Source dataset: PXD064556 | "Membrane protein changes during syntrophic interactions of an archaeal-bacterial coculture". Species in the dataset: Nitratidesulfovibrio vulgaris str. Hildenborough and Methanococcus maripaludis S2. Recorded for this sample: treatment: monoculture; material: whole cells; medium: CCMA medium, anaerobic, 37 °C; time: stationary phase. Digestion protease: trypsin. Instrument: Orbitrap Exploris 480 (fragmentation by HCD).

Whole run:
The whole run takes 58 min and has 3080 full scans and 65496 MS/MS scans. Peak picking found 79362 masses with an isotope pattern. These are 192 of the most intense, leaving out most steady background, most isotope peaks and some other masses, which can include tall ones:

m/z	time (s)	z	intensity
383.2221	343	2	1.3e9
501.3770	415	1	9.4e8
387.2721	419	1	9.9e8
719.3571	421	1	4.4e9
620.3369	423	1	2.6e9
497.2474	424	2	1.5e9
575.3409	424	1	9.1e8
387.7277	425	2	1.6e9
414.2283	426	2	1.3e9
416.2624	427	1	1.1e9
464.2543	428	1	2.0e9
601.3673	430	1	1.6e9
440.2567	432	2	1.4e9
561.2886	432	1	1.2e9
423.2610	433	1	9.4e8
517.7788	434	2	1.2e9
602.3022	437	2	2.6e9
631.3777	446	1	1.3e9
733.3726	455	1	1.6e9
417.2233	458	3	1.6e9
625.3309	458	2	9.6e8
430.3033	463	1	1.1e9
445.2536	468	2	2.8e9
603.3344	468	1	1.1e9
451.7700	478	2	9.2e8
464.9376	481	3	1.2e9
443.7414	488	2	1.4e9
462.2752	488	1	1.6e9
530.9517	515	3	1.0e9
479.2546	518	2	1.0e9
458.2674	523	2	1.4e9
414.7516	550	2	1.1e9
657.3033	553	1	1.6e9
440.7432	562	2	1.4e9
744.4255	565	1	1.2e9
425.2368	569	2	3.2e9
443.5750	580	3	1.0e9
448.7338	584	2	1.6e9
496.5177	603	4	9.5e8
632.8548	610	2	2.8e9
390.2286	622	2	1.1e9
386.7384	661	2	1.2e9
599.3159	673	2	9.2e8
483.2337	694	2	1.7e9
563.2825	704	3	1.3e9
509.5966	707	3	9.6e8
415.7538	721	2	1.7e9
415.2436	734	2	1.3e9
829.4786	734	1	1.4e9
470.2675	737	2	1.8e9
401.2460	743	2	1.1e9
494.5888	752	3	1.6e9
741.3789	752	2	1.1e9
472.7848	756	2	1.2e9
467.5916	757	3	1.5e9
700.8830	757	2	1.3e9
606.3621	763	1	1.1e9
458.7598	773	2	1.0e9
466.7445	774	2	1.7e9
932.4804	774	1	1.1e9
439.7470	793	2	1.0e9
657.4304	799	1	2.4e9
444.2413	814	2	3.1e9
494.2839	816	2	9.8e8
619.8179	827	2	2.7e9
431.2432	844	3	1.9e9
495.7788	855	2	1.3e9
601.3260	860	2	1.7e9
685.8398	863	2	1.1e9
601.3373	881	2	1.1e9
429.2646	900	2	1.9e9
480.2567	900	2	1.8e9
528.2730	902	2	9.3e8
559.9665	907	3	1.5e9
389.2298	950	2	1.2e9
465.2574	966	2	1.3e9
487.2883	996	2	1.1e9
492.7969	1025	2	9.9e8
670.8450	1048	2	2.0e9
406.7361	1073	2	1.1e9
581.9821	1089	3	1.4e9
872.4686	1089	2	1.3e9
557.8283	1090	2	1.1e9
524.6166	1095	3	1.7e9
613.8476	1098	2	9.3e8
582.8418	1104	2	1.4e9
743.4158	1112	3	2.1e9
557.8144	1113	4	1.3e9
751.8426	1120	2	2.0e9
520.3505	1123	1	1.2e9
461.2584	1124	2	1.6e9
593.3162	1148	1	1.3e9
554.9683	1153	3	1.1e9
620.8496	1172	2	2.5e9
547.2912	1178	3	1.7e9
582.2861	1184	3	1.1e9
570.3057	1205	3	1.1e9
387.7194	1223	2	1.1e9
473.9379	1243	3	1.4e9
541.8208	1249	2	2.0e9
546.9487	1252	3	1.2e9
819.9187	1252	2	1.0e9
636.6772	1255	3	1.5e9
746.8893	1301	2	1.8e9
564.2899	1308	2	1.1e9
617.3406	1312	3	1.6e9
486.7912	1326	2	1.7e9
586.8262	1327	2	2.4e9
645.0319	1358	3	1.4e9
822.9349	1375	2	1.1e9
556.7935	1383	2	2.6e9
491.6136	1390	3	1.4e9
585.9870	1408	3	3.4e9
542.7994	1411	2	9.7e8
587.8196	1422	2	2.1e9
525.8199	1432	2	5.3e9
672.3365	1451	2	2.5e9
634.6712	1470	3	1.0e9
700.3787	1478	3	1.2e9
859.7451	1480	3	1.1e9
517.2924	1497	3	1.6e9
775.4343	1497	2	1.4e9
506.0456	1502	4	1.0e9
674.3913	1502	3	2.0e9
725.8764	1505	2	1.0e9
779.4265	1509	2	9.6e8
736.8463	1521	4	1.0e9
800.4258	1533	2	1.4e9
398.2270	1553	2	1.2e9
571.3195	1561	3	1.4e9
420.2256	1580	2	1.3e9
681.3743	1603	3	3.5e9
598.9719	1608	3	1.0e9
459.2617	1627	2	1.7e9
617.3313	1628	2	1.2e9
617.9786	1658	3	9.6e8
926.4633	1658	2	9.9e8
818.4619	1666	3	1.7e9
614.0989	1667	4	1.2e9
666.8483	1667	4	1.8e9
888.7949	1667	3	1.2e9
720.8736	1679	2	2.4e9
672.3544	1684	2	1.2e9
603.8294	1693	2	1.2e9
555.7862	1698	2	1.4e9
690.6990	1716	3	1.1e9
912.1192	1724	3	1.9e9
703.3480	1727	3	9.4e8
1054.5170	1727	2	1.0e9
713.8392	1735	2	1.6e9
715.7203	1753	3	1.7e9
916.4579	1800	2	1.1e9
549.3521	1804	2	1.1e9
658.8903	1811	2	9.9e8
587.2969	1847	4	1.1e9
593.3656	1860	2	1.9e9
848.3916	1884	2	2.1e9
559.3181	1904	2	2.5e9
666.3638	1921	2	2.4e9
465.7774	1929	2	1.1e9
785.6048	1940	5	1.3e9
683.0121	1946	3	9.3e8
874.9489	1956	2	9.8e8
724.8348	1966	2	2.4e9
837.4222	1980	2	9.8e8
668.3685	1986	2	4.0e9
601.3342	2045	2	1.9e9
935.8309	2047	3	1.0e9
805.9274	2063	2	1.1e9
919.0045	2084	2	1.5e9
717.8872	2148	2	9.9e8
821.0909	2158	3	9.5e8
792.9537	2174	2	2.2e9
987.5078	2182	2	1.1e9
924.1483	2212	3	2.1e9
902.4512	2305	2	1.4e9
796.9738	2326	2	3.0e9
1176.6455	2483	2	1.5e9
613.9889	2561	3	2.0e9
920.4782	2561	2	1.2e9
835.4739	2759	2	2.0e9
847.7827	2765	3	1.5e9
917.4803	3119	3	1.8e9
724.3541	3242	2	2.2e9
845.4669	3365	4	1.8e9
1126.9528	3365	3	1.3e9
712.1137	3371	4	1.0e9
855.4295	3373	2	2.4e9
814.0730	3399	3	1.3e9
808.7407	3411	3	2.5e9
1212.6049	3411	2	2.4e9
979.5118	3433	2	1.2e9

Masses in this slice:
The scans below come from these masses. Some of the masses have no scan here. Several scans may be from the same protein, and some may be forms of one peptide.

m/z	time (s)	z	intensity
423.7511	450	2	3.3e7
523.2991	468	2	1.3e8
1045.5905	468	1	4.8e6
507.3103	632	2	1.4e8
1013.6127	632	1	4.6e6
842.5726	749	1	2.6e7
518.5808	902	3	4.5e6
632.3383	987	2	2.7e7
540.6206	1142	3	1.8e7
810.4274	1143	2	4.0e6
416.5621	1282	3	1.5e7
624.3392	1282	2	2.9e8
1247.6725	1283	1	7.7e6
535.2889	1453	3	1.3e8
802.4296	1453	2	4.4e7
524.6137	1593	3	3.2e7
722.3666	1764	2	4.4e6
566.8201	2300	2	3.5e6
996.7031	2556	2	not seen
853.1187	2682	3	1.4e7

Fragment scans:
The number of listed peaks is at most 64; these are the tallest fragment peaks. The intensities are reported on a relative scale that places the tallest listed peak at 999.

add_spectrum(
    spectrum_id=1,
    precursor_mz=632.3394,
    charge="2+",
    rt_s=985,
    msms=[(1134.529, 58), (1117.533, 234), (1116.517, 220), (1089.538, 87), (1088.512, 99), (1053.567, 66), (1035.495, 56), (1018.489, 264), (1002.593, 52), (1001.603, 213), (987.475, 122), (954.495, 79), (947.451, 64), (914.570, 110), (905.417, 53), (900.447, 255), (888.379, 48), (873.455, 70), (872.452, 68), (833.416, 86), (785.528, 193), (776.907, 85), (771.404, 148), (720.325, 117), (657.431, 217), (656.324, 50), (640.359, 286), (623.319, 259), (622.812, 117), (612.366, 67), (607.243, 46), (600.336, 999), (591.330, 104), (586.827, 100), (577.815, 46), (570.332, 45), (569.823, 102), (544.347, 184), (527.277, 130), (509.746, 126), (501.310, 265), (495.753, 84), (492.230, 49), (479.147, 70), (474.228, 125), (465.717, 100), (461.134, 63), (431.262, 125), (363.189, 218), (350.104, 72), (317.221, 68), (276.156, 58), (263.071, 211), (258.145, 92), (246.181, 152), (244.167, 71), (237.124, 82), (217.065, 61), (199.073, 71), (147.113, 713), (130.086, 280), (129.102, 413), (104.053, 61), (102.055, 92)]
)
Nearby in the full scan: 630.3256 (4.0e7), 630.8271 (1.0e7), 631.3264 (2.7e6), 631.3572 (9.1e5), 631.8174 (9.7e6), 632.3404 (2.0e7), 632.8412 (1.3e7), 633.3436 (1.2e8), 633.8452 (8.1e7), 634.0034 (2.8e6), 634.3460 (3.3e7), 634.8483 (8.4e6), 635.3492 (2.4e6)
Fragment matches: 102.055 immonium E, 104.053 immonium M, 129.102 y1-H2O, 130.086 y1-NH3, 147.113 y1, 199.073 b2-CH4SO, 246.181 y2, 258.145 int. EK, 263.071 b2, 317.221 y3, 350.104 b3, 431.262 y4, 461.134 b4-H2O, 465.717 b8-NH3++, 474.228 b8++, 479.147 b4, 501.310 y9++, 509.746 b9++, 544.347 y5, 600.336 prec-CH4SO++, 607.243 b5, 656.324 b6-CH4SO, 657.431 y6, 720.325 b6, 785.528 y7, 833.416 b7, 914.570 y8, 947.451 b8, 954.495 b9-CH4SO, 1001.603 y9, 1018.489 b9, 1053.567 b10-CH4SO
Top hit: M[+15.9949]DSEKILNAVK, almost certain, 99%
Source protein: Large ribosomal subunit protein uL1 (rpl1, Q6M0L0)

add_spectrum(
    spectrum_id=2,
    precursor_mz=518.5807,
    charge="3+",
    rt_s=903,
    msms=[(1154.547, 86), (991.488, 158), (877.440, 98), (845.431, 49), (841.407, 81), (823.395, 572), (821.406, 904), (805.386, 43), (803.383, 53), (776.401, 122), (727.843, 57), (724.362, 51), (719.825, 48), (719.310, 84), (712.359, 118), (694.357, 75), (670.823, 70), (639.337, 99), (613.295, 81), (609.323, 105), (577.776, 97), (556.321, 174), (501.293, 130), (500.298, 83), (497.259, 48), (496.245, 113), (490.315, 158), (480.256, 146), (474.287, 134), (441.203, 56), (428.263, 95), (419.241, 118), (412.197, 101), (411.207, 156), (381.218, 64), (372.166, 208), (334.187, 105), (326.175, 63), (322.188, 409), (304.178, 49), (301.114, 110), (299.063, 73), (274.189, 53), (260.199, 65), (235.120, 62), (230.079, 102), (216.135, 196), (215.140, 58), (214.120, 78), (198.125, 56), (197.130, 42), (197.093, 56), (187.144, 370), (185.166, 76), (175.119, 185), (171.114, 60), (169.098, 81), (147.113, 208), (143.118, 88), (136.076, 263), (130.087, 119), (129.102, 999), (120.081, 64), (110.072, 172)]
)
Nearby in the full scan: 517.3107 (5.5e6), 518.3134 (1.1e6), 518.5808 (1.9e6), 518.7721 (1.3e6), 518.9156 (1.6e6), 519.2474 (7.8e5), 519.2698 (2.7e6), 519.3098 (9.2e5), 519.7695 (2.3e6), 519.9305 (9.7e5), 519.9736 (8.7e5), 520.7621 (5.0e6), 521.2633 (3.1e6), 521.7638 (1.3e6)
Fragment matches: 110.072 immonium H, 129.102 y1-H2O, 130.087 y1-NH3, 136.076 immonium Y, 147.113 y1, 197.093 b2-NH3, 214.120 b2, 260.199 y2, 301.114 int. NDA, 496.245 y8++, 577.776 y9++, 613.295 y10++, 639.337 y5, 670.823 y11++, 719.310 y12-NH3++, 727.843 y12++, 776.401 y6, 877.440 y7, 991.488 y8, 1154.547 y9
Top hit: VNDAYNTHSEYLK, highly likely, 85% or VNDAYSQHSEYLK, less likely, 15%
Another sequence also explains some of the peaks.
Source protein: Flagella accessory protein F (flaF, Q6LWN7)

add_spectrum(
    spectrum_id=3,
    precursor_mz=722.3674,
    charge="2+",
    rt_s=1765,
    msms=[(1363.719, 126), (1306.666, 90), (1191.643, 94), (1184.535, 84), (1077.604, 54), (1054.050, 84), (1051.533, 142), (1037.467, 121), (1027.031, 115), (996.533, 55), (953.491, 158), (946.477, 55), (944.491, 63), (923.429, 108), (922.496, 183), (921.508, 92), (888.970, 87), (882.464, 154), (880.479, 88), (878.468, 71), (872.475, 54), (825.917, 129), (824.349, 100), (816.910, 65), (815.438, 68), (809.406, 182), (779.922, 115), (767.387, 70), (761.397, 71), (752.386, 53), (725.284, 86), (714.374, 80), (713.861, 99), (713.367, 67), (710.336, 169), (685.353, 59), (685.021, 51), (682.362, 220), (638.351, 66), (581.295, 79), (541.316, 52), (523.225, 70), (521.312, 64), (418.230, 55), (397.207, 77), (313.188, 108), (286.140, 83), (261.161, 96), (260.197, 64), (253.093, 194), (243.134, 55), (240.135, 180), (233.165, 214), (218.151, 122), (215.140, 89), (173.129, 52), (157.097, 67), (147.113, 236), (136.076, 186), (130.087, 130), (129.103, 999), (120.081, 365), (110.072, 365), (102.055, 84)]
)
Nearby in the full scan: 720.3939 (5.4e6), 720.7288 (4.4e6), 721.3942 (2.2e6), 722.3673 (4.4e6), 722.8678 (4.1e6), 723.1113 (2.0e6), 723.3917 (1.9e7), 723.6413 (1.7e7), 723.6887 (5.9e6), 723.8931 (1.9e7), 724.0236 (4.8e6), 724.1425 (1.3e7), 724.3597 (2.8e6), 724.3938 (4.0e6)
Fragment matches: 110.072 immonium H, 120.081 immonium F, 129.103 y1-H2O, 130.087 y1-NH3, 147.113 y1, 253.093 b2, 260.197 y2, 313.188 int. VVN, 521.312 y4, 523.225 b5, 713.367 prec-H2O++, 713.861 prec-NH3++, 725.284 b7, 824.349 b8, 921.508 y8, 923.429 b9, 1037.467 b10, 1077.604 y10, 1184.535 b11, 1191.643 y11, 1306.666 y12
Top hit: HDNGVSDVVNFIK, almost certain, 99%
Source protein: ATP/GTP-binding site motif A (P-loop):HypB/UreG, nucleotide-binding:Hydrogenase accessory protein HypB (MMP1520, Q6LX33)

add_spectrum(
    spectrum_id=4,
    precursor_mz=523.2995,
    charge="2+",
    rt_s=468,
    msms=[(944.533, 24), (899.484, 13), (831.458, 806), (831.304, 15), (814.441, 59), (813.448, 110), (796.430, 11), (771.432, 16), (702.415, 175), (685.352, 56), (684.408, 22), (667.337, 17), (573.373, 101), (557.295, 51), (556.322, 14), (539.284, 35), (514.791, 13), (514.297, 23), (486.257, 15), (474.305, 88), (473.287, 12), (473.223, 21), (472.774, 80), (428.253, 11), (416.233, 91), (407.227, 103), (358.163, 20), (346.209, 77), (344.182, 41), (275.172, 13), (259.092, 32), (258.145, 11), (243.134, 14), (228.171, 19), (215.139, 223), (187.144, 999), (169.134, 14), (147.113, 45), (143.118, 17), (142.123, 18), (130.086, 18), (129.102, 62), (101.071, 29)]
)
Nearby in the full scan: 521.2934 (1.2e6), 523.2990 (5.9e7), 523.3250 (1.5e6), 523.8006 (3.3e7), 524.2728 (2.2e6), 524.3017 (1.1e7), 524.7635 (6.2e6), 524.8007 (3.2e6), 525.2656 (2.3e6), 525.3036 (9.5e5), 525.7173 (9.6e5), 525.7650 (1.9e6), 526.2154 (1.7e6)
Fragment matches: 101.071 immonium Q, 129.102 y1-H2O, 130.086 y1-NH3, 147.113 y1, 187.144 a2, 215.139 b2, 228.171 int. VK, 243.134 int. IE, 258.145 y2-NH3, 259.092 int. EE, 275.172 y2, 344.182 b3, 346.209 y3, 358.163 int. EEV, 407.227 y7-H2O++, 416.233 y7++, 428.253 int. EVKA, 472.774 y8++, 473.223 b4, 474.305 y4, 486.257 int. EEVK, 514.297 prec-H2O++, 514.791 prec-NH3++, 573.373 y5, 684.408 y6-H2O, 702.415 y6, 771.432 b7, 813.448 y7-H2O, 831.458 y7, 899.484 b8
Top hit: TIEEVKAQK, almost certain, 99%
Source protein: ATP/GTP-binding site motif A (P-loop):HypB/UreG, nucleotide-binding:Hydrogenase accessory protein HypB (MMP1520, Q6LX33)

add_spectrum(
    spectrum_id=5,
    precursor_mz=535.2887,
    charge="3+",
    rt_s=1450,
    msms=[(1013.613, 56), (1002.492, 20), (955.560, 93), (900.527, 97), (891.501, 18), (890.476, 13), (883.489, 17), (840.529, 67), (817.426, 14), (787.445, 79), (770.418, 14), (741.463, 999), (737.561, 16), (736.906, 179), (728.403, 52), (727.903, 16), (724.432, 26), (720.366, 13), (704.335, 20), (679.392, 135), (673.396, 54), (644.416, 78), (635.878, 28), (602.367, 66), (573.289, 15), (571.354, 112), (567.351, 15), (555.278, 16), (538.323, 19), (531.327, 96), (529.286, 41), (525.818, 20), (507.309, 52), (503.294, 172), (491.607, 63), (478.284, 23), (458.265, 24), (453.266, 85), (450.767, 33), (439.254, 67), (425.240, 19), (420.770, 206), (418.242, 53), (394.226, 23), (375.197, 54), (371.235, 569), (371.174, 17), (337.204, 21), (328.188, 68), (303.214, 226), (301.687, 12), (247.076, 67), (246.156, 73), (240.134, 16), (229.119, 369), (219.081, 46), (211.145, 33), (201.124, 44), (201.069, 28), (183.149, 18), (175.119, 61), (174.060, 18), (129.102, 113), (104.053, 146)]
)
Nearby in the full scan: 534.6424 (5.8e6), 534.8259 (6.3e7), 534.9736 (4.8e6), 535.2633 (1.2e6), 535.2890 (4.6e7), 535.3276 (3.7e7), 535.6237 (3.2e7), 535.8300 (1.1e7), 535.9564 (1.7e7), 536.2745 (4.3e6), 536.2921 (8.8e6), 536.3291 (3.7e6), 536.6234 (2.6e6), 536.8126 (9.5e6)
Fragment matches: 104.053 immonium M, 175.119 y1, 219.081 a2, 246.156 y2, 247.076 b2, 301.687 y5++, 337.204 y6++, 375.197 y3, 394.226 y7++, 450.767 y8++, 453.266 y12+++, 458.265 int. SEKI, 491.607 y13+++, 503.294 y4, 507.309 y9++, 529.286 prec-H2O+++, 571.354 y10++, 602.367 y5, 635.878 y11++, 673.396 y6, 679.392 y12++, 704.335 b6, 727.903 y13-H2O++, 728.403 y13-NH3++, 736.906 y13++, 770.418 y7-NH3, 787.445 y7, 900.527 y8, 1002.492 b9, 1013.613 y9
Top hit: MDSEKILNAVKEAR, almost certain, 99%
Source protein: Large ribosomal subunit protein uL1 (rpl1, Q6M0L0)
Likely also present: IDVPLIDKR, charge 2, m/z 534.83; its peaks: 229.119 b2, 303.214 y2, 328.188 b3, 418.242 y3, 425.240 b4, 531.327 y4, 538.323 b5, 741.463 y6, 840.529 y7, 955.560 y8

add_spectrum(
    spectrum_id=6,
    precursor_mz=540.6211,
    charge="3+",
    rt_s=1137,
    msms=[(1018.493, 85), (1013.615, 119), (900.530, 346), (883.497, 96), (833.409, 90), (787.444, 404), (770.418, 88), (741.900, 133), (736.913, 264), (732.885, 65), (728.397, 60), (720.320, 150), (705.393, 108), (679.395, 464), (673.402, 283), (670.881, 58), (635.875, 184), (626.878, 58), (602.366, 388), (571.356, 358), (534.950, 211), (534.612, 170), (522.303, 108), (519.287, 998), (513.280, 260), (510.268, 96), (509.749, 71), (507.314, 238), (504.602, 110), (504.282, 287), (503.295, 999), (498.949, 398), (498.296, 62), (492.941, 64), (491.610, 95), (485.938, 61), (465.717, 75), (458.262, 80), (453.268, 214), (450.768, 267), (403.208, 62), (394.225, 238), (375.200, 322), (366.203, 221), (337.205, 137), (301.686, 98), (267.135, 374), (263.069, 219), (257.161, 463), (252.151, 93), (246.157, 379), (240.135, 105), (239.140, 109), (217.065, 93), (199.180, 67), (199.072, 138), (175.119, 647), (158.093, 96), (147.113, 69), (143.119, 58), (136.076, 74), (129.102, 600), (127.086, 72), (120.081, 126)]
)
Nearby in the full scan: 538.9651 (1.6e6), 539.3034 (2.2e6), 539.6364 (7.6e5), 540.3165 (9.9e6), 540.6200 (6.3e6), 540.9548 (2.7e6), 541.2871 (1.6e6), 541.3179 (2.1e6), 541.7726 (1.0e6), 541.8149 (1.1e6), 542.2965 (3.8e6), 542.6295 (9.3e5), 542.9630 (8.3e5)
Against scan 5, this peptide measures about 16.00 Da heavier. Recurring here: scan 5's y9, y9++, y10++, y11++, y12++, y12+++, y13++ and y13+++. Moved by the same mass: that scan's b2 to 263.069, b6 to 720.320, b9 to 1018.493.
Fragment matches: 158.093 y1-NH3, 175.119 y1, 199.072 b2-CH4SO, 246.157 y2, 252.151 y4++, 263.069 b2, 301.686 y5++, 337.205 y6++, 375.200 y3, 394.225 y7++, 450.768 y8++, 453.268 y12+++, 458.262 int. SEKI, 465.717 b8-NH3++, 491.610 y13+++, 503.295 y4, 507.314 y9++, 509.749 b9++, 519.287 prec-CH4SO+++, 534.612 prec-H2O+++, 534.950 prec-NH3+++, 571.356 y10++, 602.366 y5, 626.878 y11-H2O++, 635.875 y11++, 670.881 y12-NH3++, 673.402 y6, 679.395 y12++, 720.320 b6, 728.397 y13-NH3++, 736.913 y13++, 770.418 y7-NH3, 787.444 y7, 833.409 b7, 883.497 y8-NH3, 900.530 y8, 1013.615 y9, 1018.493 b9
Top hit: M[+15.9949]DSEKILNAVKEAR, almost certain, 99%
Source protein: Large ribosomal subunit protein uL1 (rpl1, Q6M0L0)

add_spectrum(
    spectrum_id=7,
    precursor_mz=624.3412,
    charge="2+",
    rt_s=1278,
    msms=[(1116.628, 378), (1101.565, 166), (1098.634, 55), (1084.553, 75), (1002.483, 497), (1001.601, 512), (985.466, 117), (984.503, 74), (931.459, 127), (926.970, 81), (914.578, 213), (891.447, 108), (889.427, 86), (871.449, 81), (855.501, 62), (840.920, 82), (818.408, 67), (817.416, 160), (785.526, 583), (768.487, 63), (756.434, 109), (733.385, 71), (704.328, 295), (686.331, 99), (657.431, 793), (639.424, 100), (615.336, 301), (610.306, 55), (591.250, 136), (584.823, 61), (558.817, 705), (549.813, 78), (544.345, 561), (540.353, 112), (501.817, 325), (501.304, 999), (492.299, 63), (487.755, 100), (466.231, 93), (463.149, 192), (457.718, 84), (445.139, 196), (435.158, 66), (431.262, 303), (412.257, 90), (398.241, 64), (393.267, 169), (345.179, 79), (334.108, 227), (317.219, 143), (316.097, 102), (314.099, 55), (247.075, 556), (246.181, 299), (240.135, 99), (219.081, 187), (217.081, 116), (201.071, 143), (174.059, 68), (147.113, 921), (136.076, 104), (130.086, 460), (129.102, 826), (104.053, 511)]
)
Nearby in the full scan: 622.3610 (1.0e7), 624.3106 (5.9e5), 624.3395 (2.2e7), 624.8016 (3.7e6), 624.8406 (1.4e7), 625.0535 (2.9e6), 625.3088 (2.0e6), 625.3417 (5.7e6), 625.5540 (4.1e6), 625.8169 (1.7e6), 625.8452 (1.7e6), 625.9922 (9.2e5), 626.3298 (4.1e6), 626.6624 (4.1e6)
Relative to scan 1, the neutral mass is about 16.00 Da lighter. Shared peaks include that scan's y3, y4, y5, y6, y7, y8, y9 and y9++. Moved by the same mass: that scan's b2 to 247.075, b3 to 334.108, b4 to 463.149, b5 to 591.250, b6 to 704.328.
Fragment matches: 104.053 immonium M, 129.102 y1-H2O, 130.086 y1-NH3, 147.113 y1, 217.081 int. SE, 219.081 a2, 246.181 y2, 247.075 b2, 316.097 b3-H2O, 317.219 y3, 334.108 b3, 345.179 int. SEK, 393.267 y7++, 398.241 int. LNAV, 412.257 int. ILNA, 431.262 y4, 435.158 a4, 445.139 b4-H2O, 457.718 b8-NH3++, 463.149 b4, 466.231 b8++, 492.299 y9-H2O++, 501.304 y9++, 544.345 y5, 549.813 y10-H2O++, 558.817 y10++, 591.250 b5, 615.336 prec-H2O++, 657.431 y6, 704.328 b6, 785.526 y7, 817.416 b7, 914.578 y8, 931.459 b8, 985.466 b9-NH3, 1001.601 y9, 1002.483 b9, 1101.565 b10, 1116.628 y10
Top hit: MDSEKILNAVK, almost certain, 99%
Source protein: Large ribosomal subunit protein uL1 (rpl1, Q6M0L0)

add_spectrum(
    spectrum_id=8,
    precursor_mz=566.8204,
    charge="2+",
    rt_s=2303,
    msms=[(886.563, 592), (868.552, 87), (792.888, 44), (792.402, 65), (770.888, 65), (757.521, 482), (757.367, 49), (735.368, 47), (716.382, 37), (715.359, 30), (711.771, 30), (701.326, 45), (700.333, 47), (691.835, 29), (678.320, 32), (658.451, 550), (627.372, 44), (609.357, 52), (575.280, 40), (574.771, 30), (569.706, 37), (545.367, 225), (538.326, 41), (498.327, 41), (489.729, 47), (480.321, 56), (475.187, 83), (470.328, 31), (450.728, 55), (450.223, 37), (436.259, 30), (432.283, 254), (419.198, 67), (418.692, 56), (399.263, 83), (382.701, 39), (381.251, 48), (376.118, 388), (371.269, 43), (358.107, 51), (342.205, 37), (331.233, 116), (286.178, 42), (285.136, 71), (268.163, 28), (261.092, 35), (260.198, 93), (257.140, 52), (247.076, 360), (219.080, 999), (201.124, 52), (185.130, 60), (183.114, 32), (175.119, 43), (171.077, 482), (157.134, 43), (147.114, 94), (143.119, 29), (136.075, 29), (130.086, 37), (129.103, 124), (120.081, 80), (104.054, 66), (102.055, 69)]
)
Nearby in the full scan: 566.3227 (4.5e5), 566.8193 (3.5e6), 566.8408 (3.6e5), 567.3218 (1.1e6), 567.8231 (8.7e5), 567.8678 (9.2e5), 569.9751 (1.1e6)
Fragment matches: 102.055 immonium E, 104.054 immonium M, 129.103 y1-H2O, 130.086 y1-NH3, 147.114 y1, 157.134 int. AI-CO, 185.130 int. AI, 219.080 a2, 247.076 b2, 260.198 y2, 261.092 int. ME, 286.178 int. LTA, 331.233 y3, 342.205 int. EVL, 358.107 b3-H2O, 376.118 b3, 399.263 int. LLTA, 432.283 y4, 475.187 b4, 545.367 y5, 658.451 y6, 757.521 y7, 868.552 y8-H2O, 886.563 y8
Top hit: DMEVLLTAIK, almost certain, 99%
Source protein: ATP/GTP-binding site motif A (P-loop):HypB/UreG, nucleotide-binding:Hydrogenase accessory protein HypB (MMP1520, Q6LX33)

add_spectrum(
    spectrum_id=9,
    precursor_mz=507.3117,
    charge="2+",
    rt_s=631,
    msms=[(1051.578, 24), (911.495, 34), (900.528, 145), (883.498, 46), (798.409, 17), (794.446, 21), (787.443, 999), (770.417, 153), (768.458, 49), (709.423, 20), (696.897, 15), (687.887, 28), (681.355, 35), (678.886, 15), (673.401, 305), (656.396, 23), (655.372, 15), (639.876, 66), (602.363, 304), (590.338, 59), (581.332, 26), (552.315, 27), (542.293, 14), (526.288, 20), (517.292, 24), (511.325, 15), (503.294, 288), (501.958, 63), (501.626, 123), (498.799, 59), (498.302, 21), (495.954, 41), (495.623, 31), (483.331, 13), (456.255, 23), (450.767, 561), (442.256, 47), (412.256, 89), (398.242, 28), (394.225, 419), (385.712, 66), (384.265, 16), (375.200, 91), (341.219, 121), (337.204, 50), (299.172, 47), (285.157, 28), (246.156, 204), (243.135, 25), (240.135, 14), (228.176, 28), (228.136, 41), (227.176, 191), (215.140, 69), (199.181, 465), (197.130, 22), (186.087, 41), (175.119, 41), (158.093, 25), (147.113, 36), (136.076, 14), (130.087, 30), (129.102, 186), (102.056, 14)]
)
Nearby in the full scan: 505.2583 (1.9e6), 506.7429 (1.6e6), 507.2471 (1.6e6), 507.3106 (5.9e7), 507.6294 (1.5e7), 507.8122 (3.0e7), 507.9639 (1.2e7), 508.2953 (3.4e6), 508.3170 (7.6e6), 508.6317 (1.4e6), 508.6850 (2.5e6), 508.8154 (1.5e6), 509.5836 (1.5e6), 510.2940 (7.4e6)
Compared with scan 5, this peptide measures about 590.24 Da lighter. The peaks in common include that scan's y4, y5, y6, y6++, y7, y7++, y8 and y8++. Shifted by that mass: that scan's b9 to 412.256 (b4 here).
Fragment matches: 102.056 immonium E, 158.093 y1-NH3, 175.119 y1, 186.087 int. NA, 199.181 a2, 227.176 b2, 228.136 int. LN, 246.156 y2, 285.157 int. NAV, 299.172 int. LNA, 337.204 y6++, 341.219 b3, 375.200 y3, 385.712 y7-NH3++, 394.225 y7++, 398.242 int. LNAV, 412.256 b4, 442.256 y8-NH3++, 450.767 y8++, 483.331 a5, 498.302 prec-H2O++, 498.799 prec-NH3++, 503.294 y4, 511.325 b5, 602.363 y5, 673.401 y6, 768.458 b7, 770.417 y7-NH3, 787.443 y7, 883.498 y8-NH3, 900.528 y8
Top hit: ILNAVKEAR, almost certain, 99%
Source protein: Large ribosomal subunit protein uL1 (rpl1, Q6M0L0)
Likely also present: ELVKEKIENYKK, charge 3, m/z 507.63; its peaks: 147.113 y1, 243.135 b2, 552.315 y4, 681.355 y5, 794.446 y6, 1051.578 y8

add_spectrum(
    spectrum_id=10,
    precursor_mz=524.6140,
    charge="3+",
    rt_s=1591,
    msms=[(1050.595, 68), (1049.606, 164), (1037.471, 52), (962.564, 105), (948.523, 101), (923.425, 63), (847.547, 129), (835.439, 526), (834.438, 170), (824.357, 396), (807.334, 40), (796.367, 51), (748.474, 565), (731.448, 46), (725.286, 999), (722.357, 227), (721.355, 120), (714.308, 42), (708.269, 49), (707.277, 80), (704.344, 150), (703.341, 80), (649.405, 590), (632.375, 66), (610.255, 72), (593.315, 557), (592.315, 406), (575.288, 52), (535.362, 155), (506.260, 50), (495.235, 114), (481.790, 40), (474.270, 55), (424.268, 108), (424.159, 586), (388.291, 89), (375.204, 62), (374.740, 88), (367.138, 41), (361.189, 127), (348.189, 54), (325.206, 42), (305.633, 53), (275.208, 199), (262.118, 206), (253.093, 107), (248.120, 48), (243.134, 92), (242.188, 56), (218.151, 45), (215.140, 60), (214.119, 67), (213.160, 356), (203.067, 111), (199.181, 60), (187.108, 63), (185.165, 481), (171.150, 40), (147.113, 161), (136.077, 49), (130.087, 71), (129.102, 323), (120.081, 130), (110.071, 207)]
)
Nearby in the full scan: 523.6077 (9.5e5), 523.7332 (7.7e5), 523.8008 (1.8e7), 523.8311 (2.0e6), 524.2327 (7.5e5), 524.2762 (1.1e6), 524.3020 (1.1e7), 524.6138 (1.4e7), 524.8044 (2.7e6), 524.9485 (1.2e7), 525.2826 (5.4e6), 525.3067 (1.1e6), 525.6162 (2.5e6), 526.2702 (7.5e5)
Compared with scan 3, the neutral mass is about 128.10 Da heavier. Recurring here: that scan's b2, b7, b8, b9, b10 and y1. Shifted by that mass: that scan's y2 to 388.291 (y3 here), y4 to 649.405 (y5 here), y8 to 1049.606 (y9 here).
Fragment matches: 110.071 immonium H, 120.081 immonium F, 129.102 y1-H2O, 130.087 y1-NH3, 147.113 y1, 187.108 int. VS, 203.067 int. SD, 214.119 int. VN, 242.188 int. IK, 253.093 b2, 262.118 b5++, 275.208 y2, 305.633 b6++, 325.206 y5++, 361.189 int. VNF, 367.138 b3, 374.740 y6++, 375.204 int. NFI, 388.291 y3, 424.159 b4, 474.270 int. VNFI, 481.790 y8++, 535.362 y4, 610.255 b6, 632.375 y5-NH3, 649.405 y5, 707.277 b7-H2O, 708.269 b7-NH3, 725.286 b7, 731.448 y6-NH3, 748.474 y6, 807.334 b8-NH3, 824.357 b8, 847.547 y7, 923.425 b9, 962.564 y8, 1037.471 b10, 1049.606 y9
Top hit: HDNGVSDVVNFIKK, almost certain, 99%
Source protein: ATP/GTP-binding site motif A (P-loop):HypB/UreG, nucleotide-binding:Hydrogenase accessory protein HypB (MMP1520, Q6LX33)

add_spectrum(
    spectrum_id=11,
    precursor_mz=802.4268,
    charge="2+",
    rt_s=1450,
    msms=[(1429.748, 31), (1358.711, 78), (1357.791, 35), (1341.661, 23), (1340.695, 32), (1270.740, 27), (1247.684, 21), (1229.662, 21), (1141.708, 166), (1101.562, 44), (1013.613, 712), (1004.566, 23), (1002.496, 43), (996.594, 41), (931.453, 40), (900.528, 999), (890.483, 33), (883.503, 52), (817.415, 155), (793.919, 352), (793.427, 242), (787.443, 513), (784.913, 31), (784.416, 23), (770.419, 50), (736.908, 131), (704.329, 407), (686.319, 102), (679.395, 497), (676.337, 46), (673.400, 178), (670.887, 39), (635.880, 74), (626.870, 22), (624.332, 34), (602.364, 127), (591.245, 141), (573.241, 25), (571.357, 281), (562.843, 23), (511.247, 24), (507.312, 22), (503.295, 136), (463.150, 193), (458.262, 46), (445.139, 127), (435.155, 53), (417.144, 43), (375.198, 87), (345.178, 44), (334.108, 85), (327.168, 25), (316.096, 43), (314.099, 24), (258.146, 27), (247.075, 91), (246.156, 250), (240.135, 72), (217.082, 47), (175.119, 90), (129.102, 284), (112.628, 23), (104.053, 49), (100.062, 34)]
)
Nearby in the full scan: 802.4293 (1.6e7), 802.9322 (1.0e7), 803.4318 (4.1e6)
The same neutral mass as scan 5, in a different charge state and at about the same time. The peaks in common include scan 5's y7, y8, y9, y9++, y10++, y11++, y12++ and y13++.
Fragment matches: 104.053 immonium M, 175.119 y1, 217.082 int. SE, 240.135 int. EK-H2O, 246.156 y2, 247.075 b2, 258.146 int. EK, 316.096 b3-H2O, 327.168 int. SEK-H2O, 334.108 b3, 345.178 int. SEK, 375.198 y3, 435.155 a4, 445.139 b4-H2O, 458.262 int. SEKI, 463.150 b4, 503.295 y4, 507.312 y9++, 562.843 y10-NH3++, 571.357 y10++, 573.241 b5-H2O, 591.245 b5, 602.364 y5, 626.870 y11-H2O++, 635.880 y11++, 670.887 y12-NH3++, 673.400 y6, 676.337 a6, 679.395 y12++, 686.319 b6-H2O, 704.329 b6, 736.908 y13++, 770.419 y7-NH3, 787.443 y7, 793.427 prec-H2O++, 793.919 prec-NH3++, 817.415 b7, 883.503 y8-NH3, 900.528 y8, 931.453 b8, 996.594 y9-NH3, 1002.496 b9, 1013.613 y9, 1101.562 b10, 1141.708 y10, 1229.662 b11, 1270.740 y11, 1340.695 b12-H2O, 1357.791 y12, 1358.711 b12, 1429.748 b13
Top hit: MDSEKILNAVKEAR, almost certain, 99%
Source protein: Large ribosomal subunit protein uL1 (rpl1, Q6M0L0)

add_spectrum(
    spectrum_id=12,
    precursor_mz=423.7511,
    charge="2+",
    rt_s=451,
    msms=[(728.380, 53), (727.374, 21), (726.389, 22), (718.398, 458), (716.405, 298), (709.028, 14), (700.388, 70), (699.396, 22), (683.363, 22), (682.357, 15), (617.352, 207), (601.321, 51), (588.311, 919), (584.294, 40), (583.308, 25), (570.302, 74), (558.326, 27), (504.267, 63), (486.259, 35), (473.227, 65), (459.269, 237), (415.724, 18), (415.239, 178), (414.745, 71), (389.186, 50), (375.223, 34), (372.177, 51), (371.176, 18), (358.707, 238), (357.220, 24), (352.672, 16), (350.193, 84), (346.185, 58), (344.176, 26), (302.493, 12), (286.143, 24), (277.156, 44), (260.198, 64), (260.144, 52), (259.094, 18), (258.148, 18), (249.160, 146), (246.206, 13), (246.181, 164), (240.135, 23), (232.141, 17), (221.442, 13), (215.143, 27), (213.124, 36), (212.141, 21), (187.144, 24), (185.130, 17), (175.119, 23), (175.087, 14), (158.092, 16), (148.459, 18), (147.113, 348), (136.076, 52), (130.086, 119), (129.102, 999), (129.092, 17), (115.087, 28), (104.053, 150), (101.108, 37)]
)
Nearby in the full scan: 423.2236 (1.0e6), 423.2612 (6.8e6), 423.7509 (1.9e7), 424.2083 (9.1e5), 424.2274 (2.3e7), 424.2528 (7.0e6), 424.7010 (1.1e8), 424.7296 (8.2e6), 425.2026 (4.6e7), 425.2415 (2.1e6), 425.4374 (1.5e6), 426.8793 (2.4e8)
Fragment matches: 101.108 a1, 129.102 y1-H2O, 130.086 y1-NH3, 147.113 y1, 212.141 b2-H2O, 213.124 b2-NH3, 246.181 y2, 372.177 int. IEE, 375.223 y3, 414.745 prec-H2O++, 415.239 prec-NH3++, 473.227 int. TIEE, 486.259 y4-H2O, 504.267 y4, 583.308 b5-H2O, 584.294 b5-NH3, 601.321 b5, 617.352 y5, 683.363 b6-NH3, 700.388 b6, 718.398 y6
Top hit: KTIEEVK, almost certain, 99%
Source protein: ATP/GTP-binding site motif A (P-loop):HypB/UreG, nucleotide-binding:Hydrogenase accessory protein HypB (MMP1520, Q6LX33)
Likely also present: MKELNGR, charge 2, m/z 424.23; its peaks: 175.119 y1, 232.141 y2, 260.144 b2, 346.185 y3, 389.186 b3, 459.269 y4, 588.311 y5, 716.405 y6

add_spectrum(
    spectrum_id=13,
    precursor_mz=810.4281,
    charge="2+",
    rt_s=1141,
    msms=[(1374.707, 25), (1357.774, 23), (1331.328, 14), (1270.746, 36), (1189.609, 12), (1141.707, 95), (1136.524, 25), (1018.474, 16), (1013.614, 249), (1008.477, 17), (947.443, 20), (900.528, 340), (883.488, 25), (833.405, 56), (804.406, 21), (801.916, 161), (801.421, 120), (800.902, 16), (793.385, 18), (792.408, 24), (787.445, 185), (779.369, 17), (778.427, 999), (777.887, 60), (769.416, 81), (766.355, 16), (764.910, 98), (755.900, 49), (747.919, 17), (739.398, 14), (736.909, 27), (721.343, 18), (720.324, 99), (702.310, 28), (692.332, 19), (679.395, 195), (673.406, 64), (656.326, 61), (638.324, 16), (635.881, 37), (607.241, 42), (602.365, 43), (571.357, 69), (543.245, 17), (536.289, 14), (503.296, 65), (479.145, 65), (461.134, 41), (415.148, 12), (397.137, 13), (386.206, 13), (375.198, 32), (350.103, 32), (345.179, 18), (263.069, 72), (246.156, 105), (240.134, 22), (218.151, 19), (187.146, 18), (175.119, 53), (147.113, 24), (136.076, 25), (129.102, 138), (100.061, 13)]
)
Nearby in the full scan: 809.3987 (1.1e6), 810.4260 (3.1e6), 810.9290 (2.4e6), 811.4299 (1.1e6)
Same neutral mass as scan 6, in a different charge state and at about the same time. Shared peaks include that scan's y6, y7, y8, y9, y10++, y11++, y12++ and y13++.
Fragment matches: 175.119 y1, 246.156 y2, 263.069 b2, 345.179 int. SEK, 350.103 b3, 375.198 y3, 415.148 b4-CH4SO, 461.134 b4-H2O, 479.145 b4, 503.296 y4, 543.245 b5-CH4SO, 571.357 y10++, 602.365 y5, 607.241 b5, 635.881 y11++, 656.326 b6-CH4SO, 673.406 y6, 679.395 y12++, 692.332 a6, 702.310 b6-H2O, 720.324 b6, 736.909 y13++, 769.416 b7-CH4SO, 778.427 prec-CH4SO++, 787.445 y7, 801.421 prec-H2O++, 801.916 prec-NH3++, 833.405 b7, 900.528 y8, 947.443 b8, 1013.614 y9, 1141.707 y10, 1270.746 y11, 1357.774 y12, 1374.707 b12
Top hit: M[+15.9949]DSEKILNAVKEAR, almost certain, 99%
Source protein: Large ribosomal subunit protein uL1 (rpl1, Q6M0L0)

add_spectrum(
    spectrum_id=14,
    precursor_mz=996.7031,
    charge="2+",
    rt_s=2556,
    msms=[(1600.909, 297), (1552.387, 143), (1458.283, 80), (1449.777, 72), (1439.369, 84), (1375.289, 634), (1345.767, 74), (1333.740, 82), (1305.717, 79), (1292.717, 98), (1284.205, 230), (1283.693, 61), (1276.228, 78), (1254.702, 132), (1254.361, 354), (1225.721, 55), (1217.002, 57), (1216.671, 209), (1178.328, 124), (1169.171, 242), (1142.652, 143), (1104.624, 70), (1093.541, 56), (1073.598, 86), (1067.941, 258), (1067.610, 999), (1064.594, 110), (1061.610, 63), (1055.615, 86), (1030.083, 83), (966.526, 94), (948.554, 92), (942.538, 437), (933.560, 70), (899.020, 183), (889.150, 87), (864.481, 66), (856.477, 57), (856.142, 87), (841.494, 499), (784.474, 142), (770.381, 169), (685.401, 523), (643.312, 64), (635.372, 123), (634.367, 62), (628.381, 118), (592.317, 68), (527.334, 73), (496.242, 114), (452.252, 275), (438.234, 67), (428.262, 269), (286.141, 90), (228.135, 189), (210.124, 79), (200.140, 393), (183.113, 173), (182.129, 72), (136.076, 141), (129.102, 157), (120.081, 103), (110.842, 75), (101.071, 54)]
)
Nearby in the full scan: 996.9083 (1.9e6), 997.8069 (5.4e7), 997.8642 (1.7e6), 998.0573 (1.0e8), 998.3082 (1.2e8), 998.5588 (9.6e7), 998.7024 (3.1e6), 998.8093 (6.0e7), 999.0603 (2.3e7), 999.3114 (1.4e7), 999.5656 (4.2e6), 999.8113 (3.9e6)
Fragment matches: -
Top hit: no peptide assigned

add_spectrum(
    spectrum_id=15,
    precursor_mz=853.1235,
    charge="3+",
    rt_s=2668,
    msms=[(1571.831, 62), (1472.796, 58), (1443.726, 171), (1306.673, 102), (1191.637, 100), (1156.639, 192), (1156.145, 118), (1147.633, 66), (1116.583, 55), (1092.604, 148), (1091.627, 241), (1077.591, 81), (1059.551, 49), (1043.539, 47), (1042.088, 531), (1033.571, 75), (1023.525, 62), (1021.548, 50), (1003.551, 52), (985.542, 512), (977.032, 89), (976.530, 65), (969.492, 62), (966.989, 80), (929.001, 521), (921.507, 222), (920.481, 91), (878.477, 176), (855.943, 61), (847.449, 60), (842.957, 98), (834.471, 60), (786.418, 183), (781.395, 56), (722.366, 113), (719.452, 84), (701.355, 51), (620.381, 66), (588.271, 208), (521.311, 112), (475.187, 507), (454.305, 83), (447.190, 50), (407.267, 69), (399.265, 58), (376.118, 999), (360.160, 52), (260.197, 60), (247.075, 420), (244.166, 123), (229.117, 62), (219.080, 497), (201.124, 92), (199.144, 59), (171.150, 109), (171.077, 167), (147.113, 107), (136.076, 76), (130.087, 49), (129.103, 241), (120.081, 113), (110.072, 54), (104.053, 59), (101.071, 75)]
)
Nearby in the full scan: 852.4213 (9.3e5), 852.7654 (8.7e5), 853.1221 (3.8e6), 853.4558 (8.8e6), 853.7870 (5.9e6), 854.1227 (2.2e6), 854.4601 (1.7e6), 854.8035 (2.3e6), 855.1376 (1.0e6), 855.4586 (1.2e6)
Against scan 3, the neutral mass is about 1113.63 Da heavier. The peaks in common include scan 3's y1, y2, y4, y8, y10, y11 and y12.
Fragment matches: 104.053 immonium M, 110.072 immonium H, 120.081 immonium F, 129.103 y1-H2O, 130.087 y1-NH3, 147.113 y1, 171.150 int. VV-CO, 199.144 int. VV, 201.124 int. EV-CO, 219.080 a2, 229.117 int. EV, 247.075 b2, 260.197 y2, 360.160 int. MEV, 376.118 b3, 399.265 int. LLTA, 407.267 y3, 447.190 a4, 475.187 b4, 521.311 y4, 588.271 b5, 620.381 y5, 701.355 b6, 719.452 y6, 722.366 y13++, 786.418 y14++, 834.471 y7, 842.957 y15++, 847.449 prec-NH3+++, 878.477 y16++, 920.481 y17-NH3++, 921.507 y8, 929.001 y17++, 969.492 b18++, 976.530 y18-H2O++, 977.032 y18-NH3++, 985.542 y18++, 1003.551 y9-NH3, 1033.571 y19-NH3++, 1042.088 y19++, 1077.591 y10, 1091.627 y20++, 1147.633 y21-NH3++, 1156.145 y21++, 1156.639 y21++ isotope, 1191.637 y11, 1306.673 y12, 1443.726 y13, 1571.831 y14
Top hit: DMEVLLTAIKHDNGVSDVVNFIK, almost certain, 99%
Source protein: ATP/GTP-binding site motif A (P-loop):HypB/UreG, nucleotide-binding:Hydrogenase accessory protein HypB (MMP1520, Q6LX33)

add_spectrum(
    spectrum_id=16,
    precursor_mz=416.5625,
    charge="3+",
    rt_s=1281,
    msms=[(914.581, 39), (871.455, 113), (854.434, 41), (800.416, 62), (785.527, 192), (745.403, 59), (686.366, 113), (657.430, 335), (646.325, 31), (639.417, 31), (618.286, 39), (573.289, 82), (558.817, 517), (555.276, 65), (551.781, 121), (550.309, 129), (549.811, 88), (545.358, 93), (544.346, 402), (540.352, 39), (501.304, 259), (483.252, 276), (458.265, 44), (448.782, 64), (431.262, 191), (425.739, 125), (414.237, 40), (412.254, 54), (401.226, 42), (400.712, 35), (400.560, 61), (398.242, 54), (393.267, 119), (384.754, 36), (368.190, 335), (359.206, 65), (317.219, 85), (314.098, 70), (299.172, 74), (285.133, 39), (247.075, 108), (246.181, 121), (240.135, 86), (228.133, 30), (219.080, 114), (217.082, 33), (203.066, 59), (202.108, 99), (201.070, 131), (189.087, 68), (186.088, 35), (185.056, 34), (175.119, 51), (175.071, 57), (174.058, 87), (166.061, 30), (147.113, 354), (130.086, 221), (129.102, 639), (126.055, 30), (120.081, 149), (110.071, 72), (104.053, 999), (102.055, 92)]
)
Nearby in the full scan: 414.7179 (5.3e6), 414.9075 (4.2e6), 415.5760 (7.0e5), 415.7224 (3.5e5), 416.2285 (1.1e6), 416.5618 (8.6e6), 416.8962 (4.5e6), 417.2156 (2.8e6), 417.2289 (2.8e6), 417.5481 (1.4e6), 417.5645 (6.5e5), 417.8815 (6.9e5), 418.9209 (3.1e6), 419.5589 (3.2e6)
Same neutral mass as scan 7, at another charge and at about the same time. The peaks in common include that scan's y3, y4, y5, y6, y7, y7++, y9++ and y10++.
Fragment matches: 102.055 immonium E, 104.053 immonium M, 129.102 y1-H2O, 130.086 y1-NH3, 147.113 y1, 175.071 int. DS-CO, 185.056 int. DS-H2O, 186.088 int. NA, 189.087 int. SE-CO, 203.066 int. DS, 217.082 int. SE, 219.080 a2, 228.133 int. LN, 246.181 y2, 247.075 b2, 299.172 int. LNA, 317.219 y3, 384.754 y7-NH3++, 393.267 y7++, 398.242 int. LNAV, 412.254 int. ILNA, 414.237 y4-NH3, 431.262 y4, 448.782 y8-H2O++, 458.265 int. SEKI, 501.304 y9++, 544.346 y5, 549.811 y10-H2O++, 550.309 y10-NH3++, 558.817 y10++, 657.430 y6, 785.527 y7
Top hit: MDSEKILNAVK, almost certain, 99%
Source protein: Large ribosomal subunit protein uL1 (rpl1, Q6M0L0)

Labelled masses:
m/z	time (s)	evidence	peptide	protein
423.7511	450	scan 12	KTIEEVK	ATP/GTP-binding site motif A (P-loop):HypB/UreG, nucleotide-binding:Hydrogenase accessory protein HypB (Q6LX33)
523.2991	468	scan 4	TIEEVKAQK	ATP/GTP-binding site motif A (P-loop):HypB/UreG, nucleotide-binding:Hydrogenase accessory protein HypB (Q6LX33)
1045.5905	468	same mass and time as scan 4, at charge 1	TIEEVKAQK	ATP/GTP-binding site motif A (P-loop):HypB/UreG, nucleotide-binding:Hydrogenase accessory protein HypB (Q6LX33)
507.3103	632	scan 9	ILNAVKEAR	rpl1
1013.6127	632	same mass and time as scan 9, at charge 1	ILNAVKEAR	rpl1
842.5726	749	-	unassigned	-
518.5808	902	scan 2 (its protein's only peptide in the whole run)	VNDAYNTHSEYLK	flaF (rests on one peptide)
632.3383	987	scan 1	M[+15.9949]DSEKILNAVK	rpl1
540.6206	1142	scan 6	M[+15.9949]DSEKILNAVKEAR	rpl1
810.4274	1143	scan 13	M[+15.9949]DSEKILNAVKEAR	rpl1
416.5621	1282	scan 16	MDSEKILNAVK	rpl1
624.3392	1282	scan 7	MDSEKILNAVK	rpl1
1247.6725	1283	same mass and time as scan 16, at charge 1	MDSEKILNAVK	rpl1
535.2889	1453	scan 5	MDSEKILNAVKEAR	rpl1
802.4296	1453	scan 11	MDSEKILNAVKEAR	rpl1
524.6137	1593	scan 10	HDNGVSDVVNFIKK	ATP/GTP-binding site motif A (P-loop):HypB/UreG, nucleotide-binding:Hydrogenase accessory protein HypB (Q6LX33)
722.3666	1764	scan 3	HDNGVSDVVNFIK	ATP/GTP-binding site motif A (P-loop):HypB/UreG, nucleotide-binding:Hydrogenase accessory protein HypB (Q6LX33)
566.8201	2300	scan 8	DMEVLLTAIK	ATP/GTP-binding site motif A (P-loop):HypB/UreG, nucleotide-binding:Hydrogenase accessory protein HypB (Q6LX33)
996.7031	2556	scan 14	unassigned	-
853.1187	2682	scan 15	DMEVLLTAIKHDNGVSDVVNFIK	ATP/GTP-binding site motif A (P-loop):HypB/UreG, nucleotide-binding:Hydrogenase accessory protein HypB (Q6LX33)

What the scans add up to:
- Scans 1, 5, 6, 7, 9, 11, 13 and 16: 3 peptides of Large ribosomal subunit protein uL1 (rpl1, Q6M0L0). These scans cover residues 1-14 of its 213 residues.
- Scans 3, 4, 8, 10, 12 and 15: 6 peptides of ATP/GTP-binding site motif A (P-loop):HypB/UreG, nucleotide-binding:Hydrogenase accessory protein HypB (MMP1520, Q6LX33). These scans cover residues 192-224 of its 224 residues.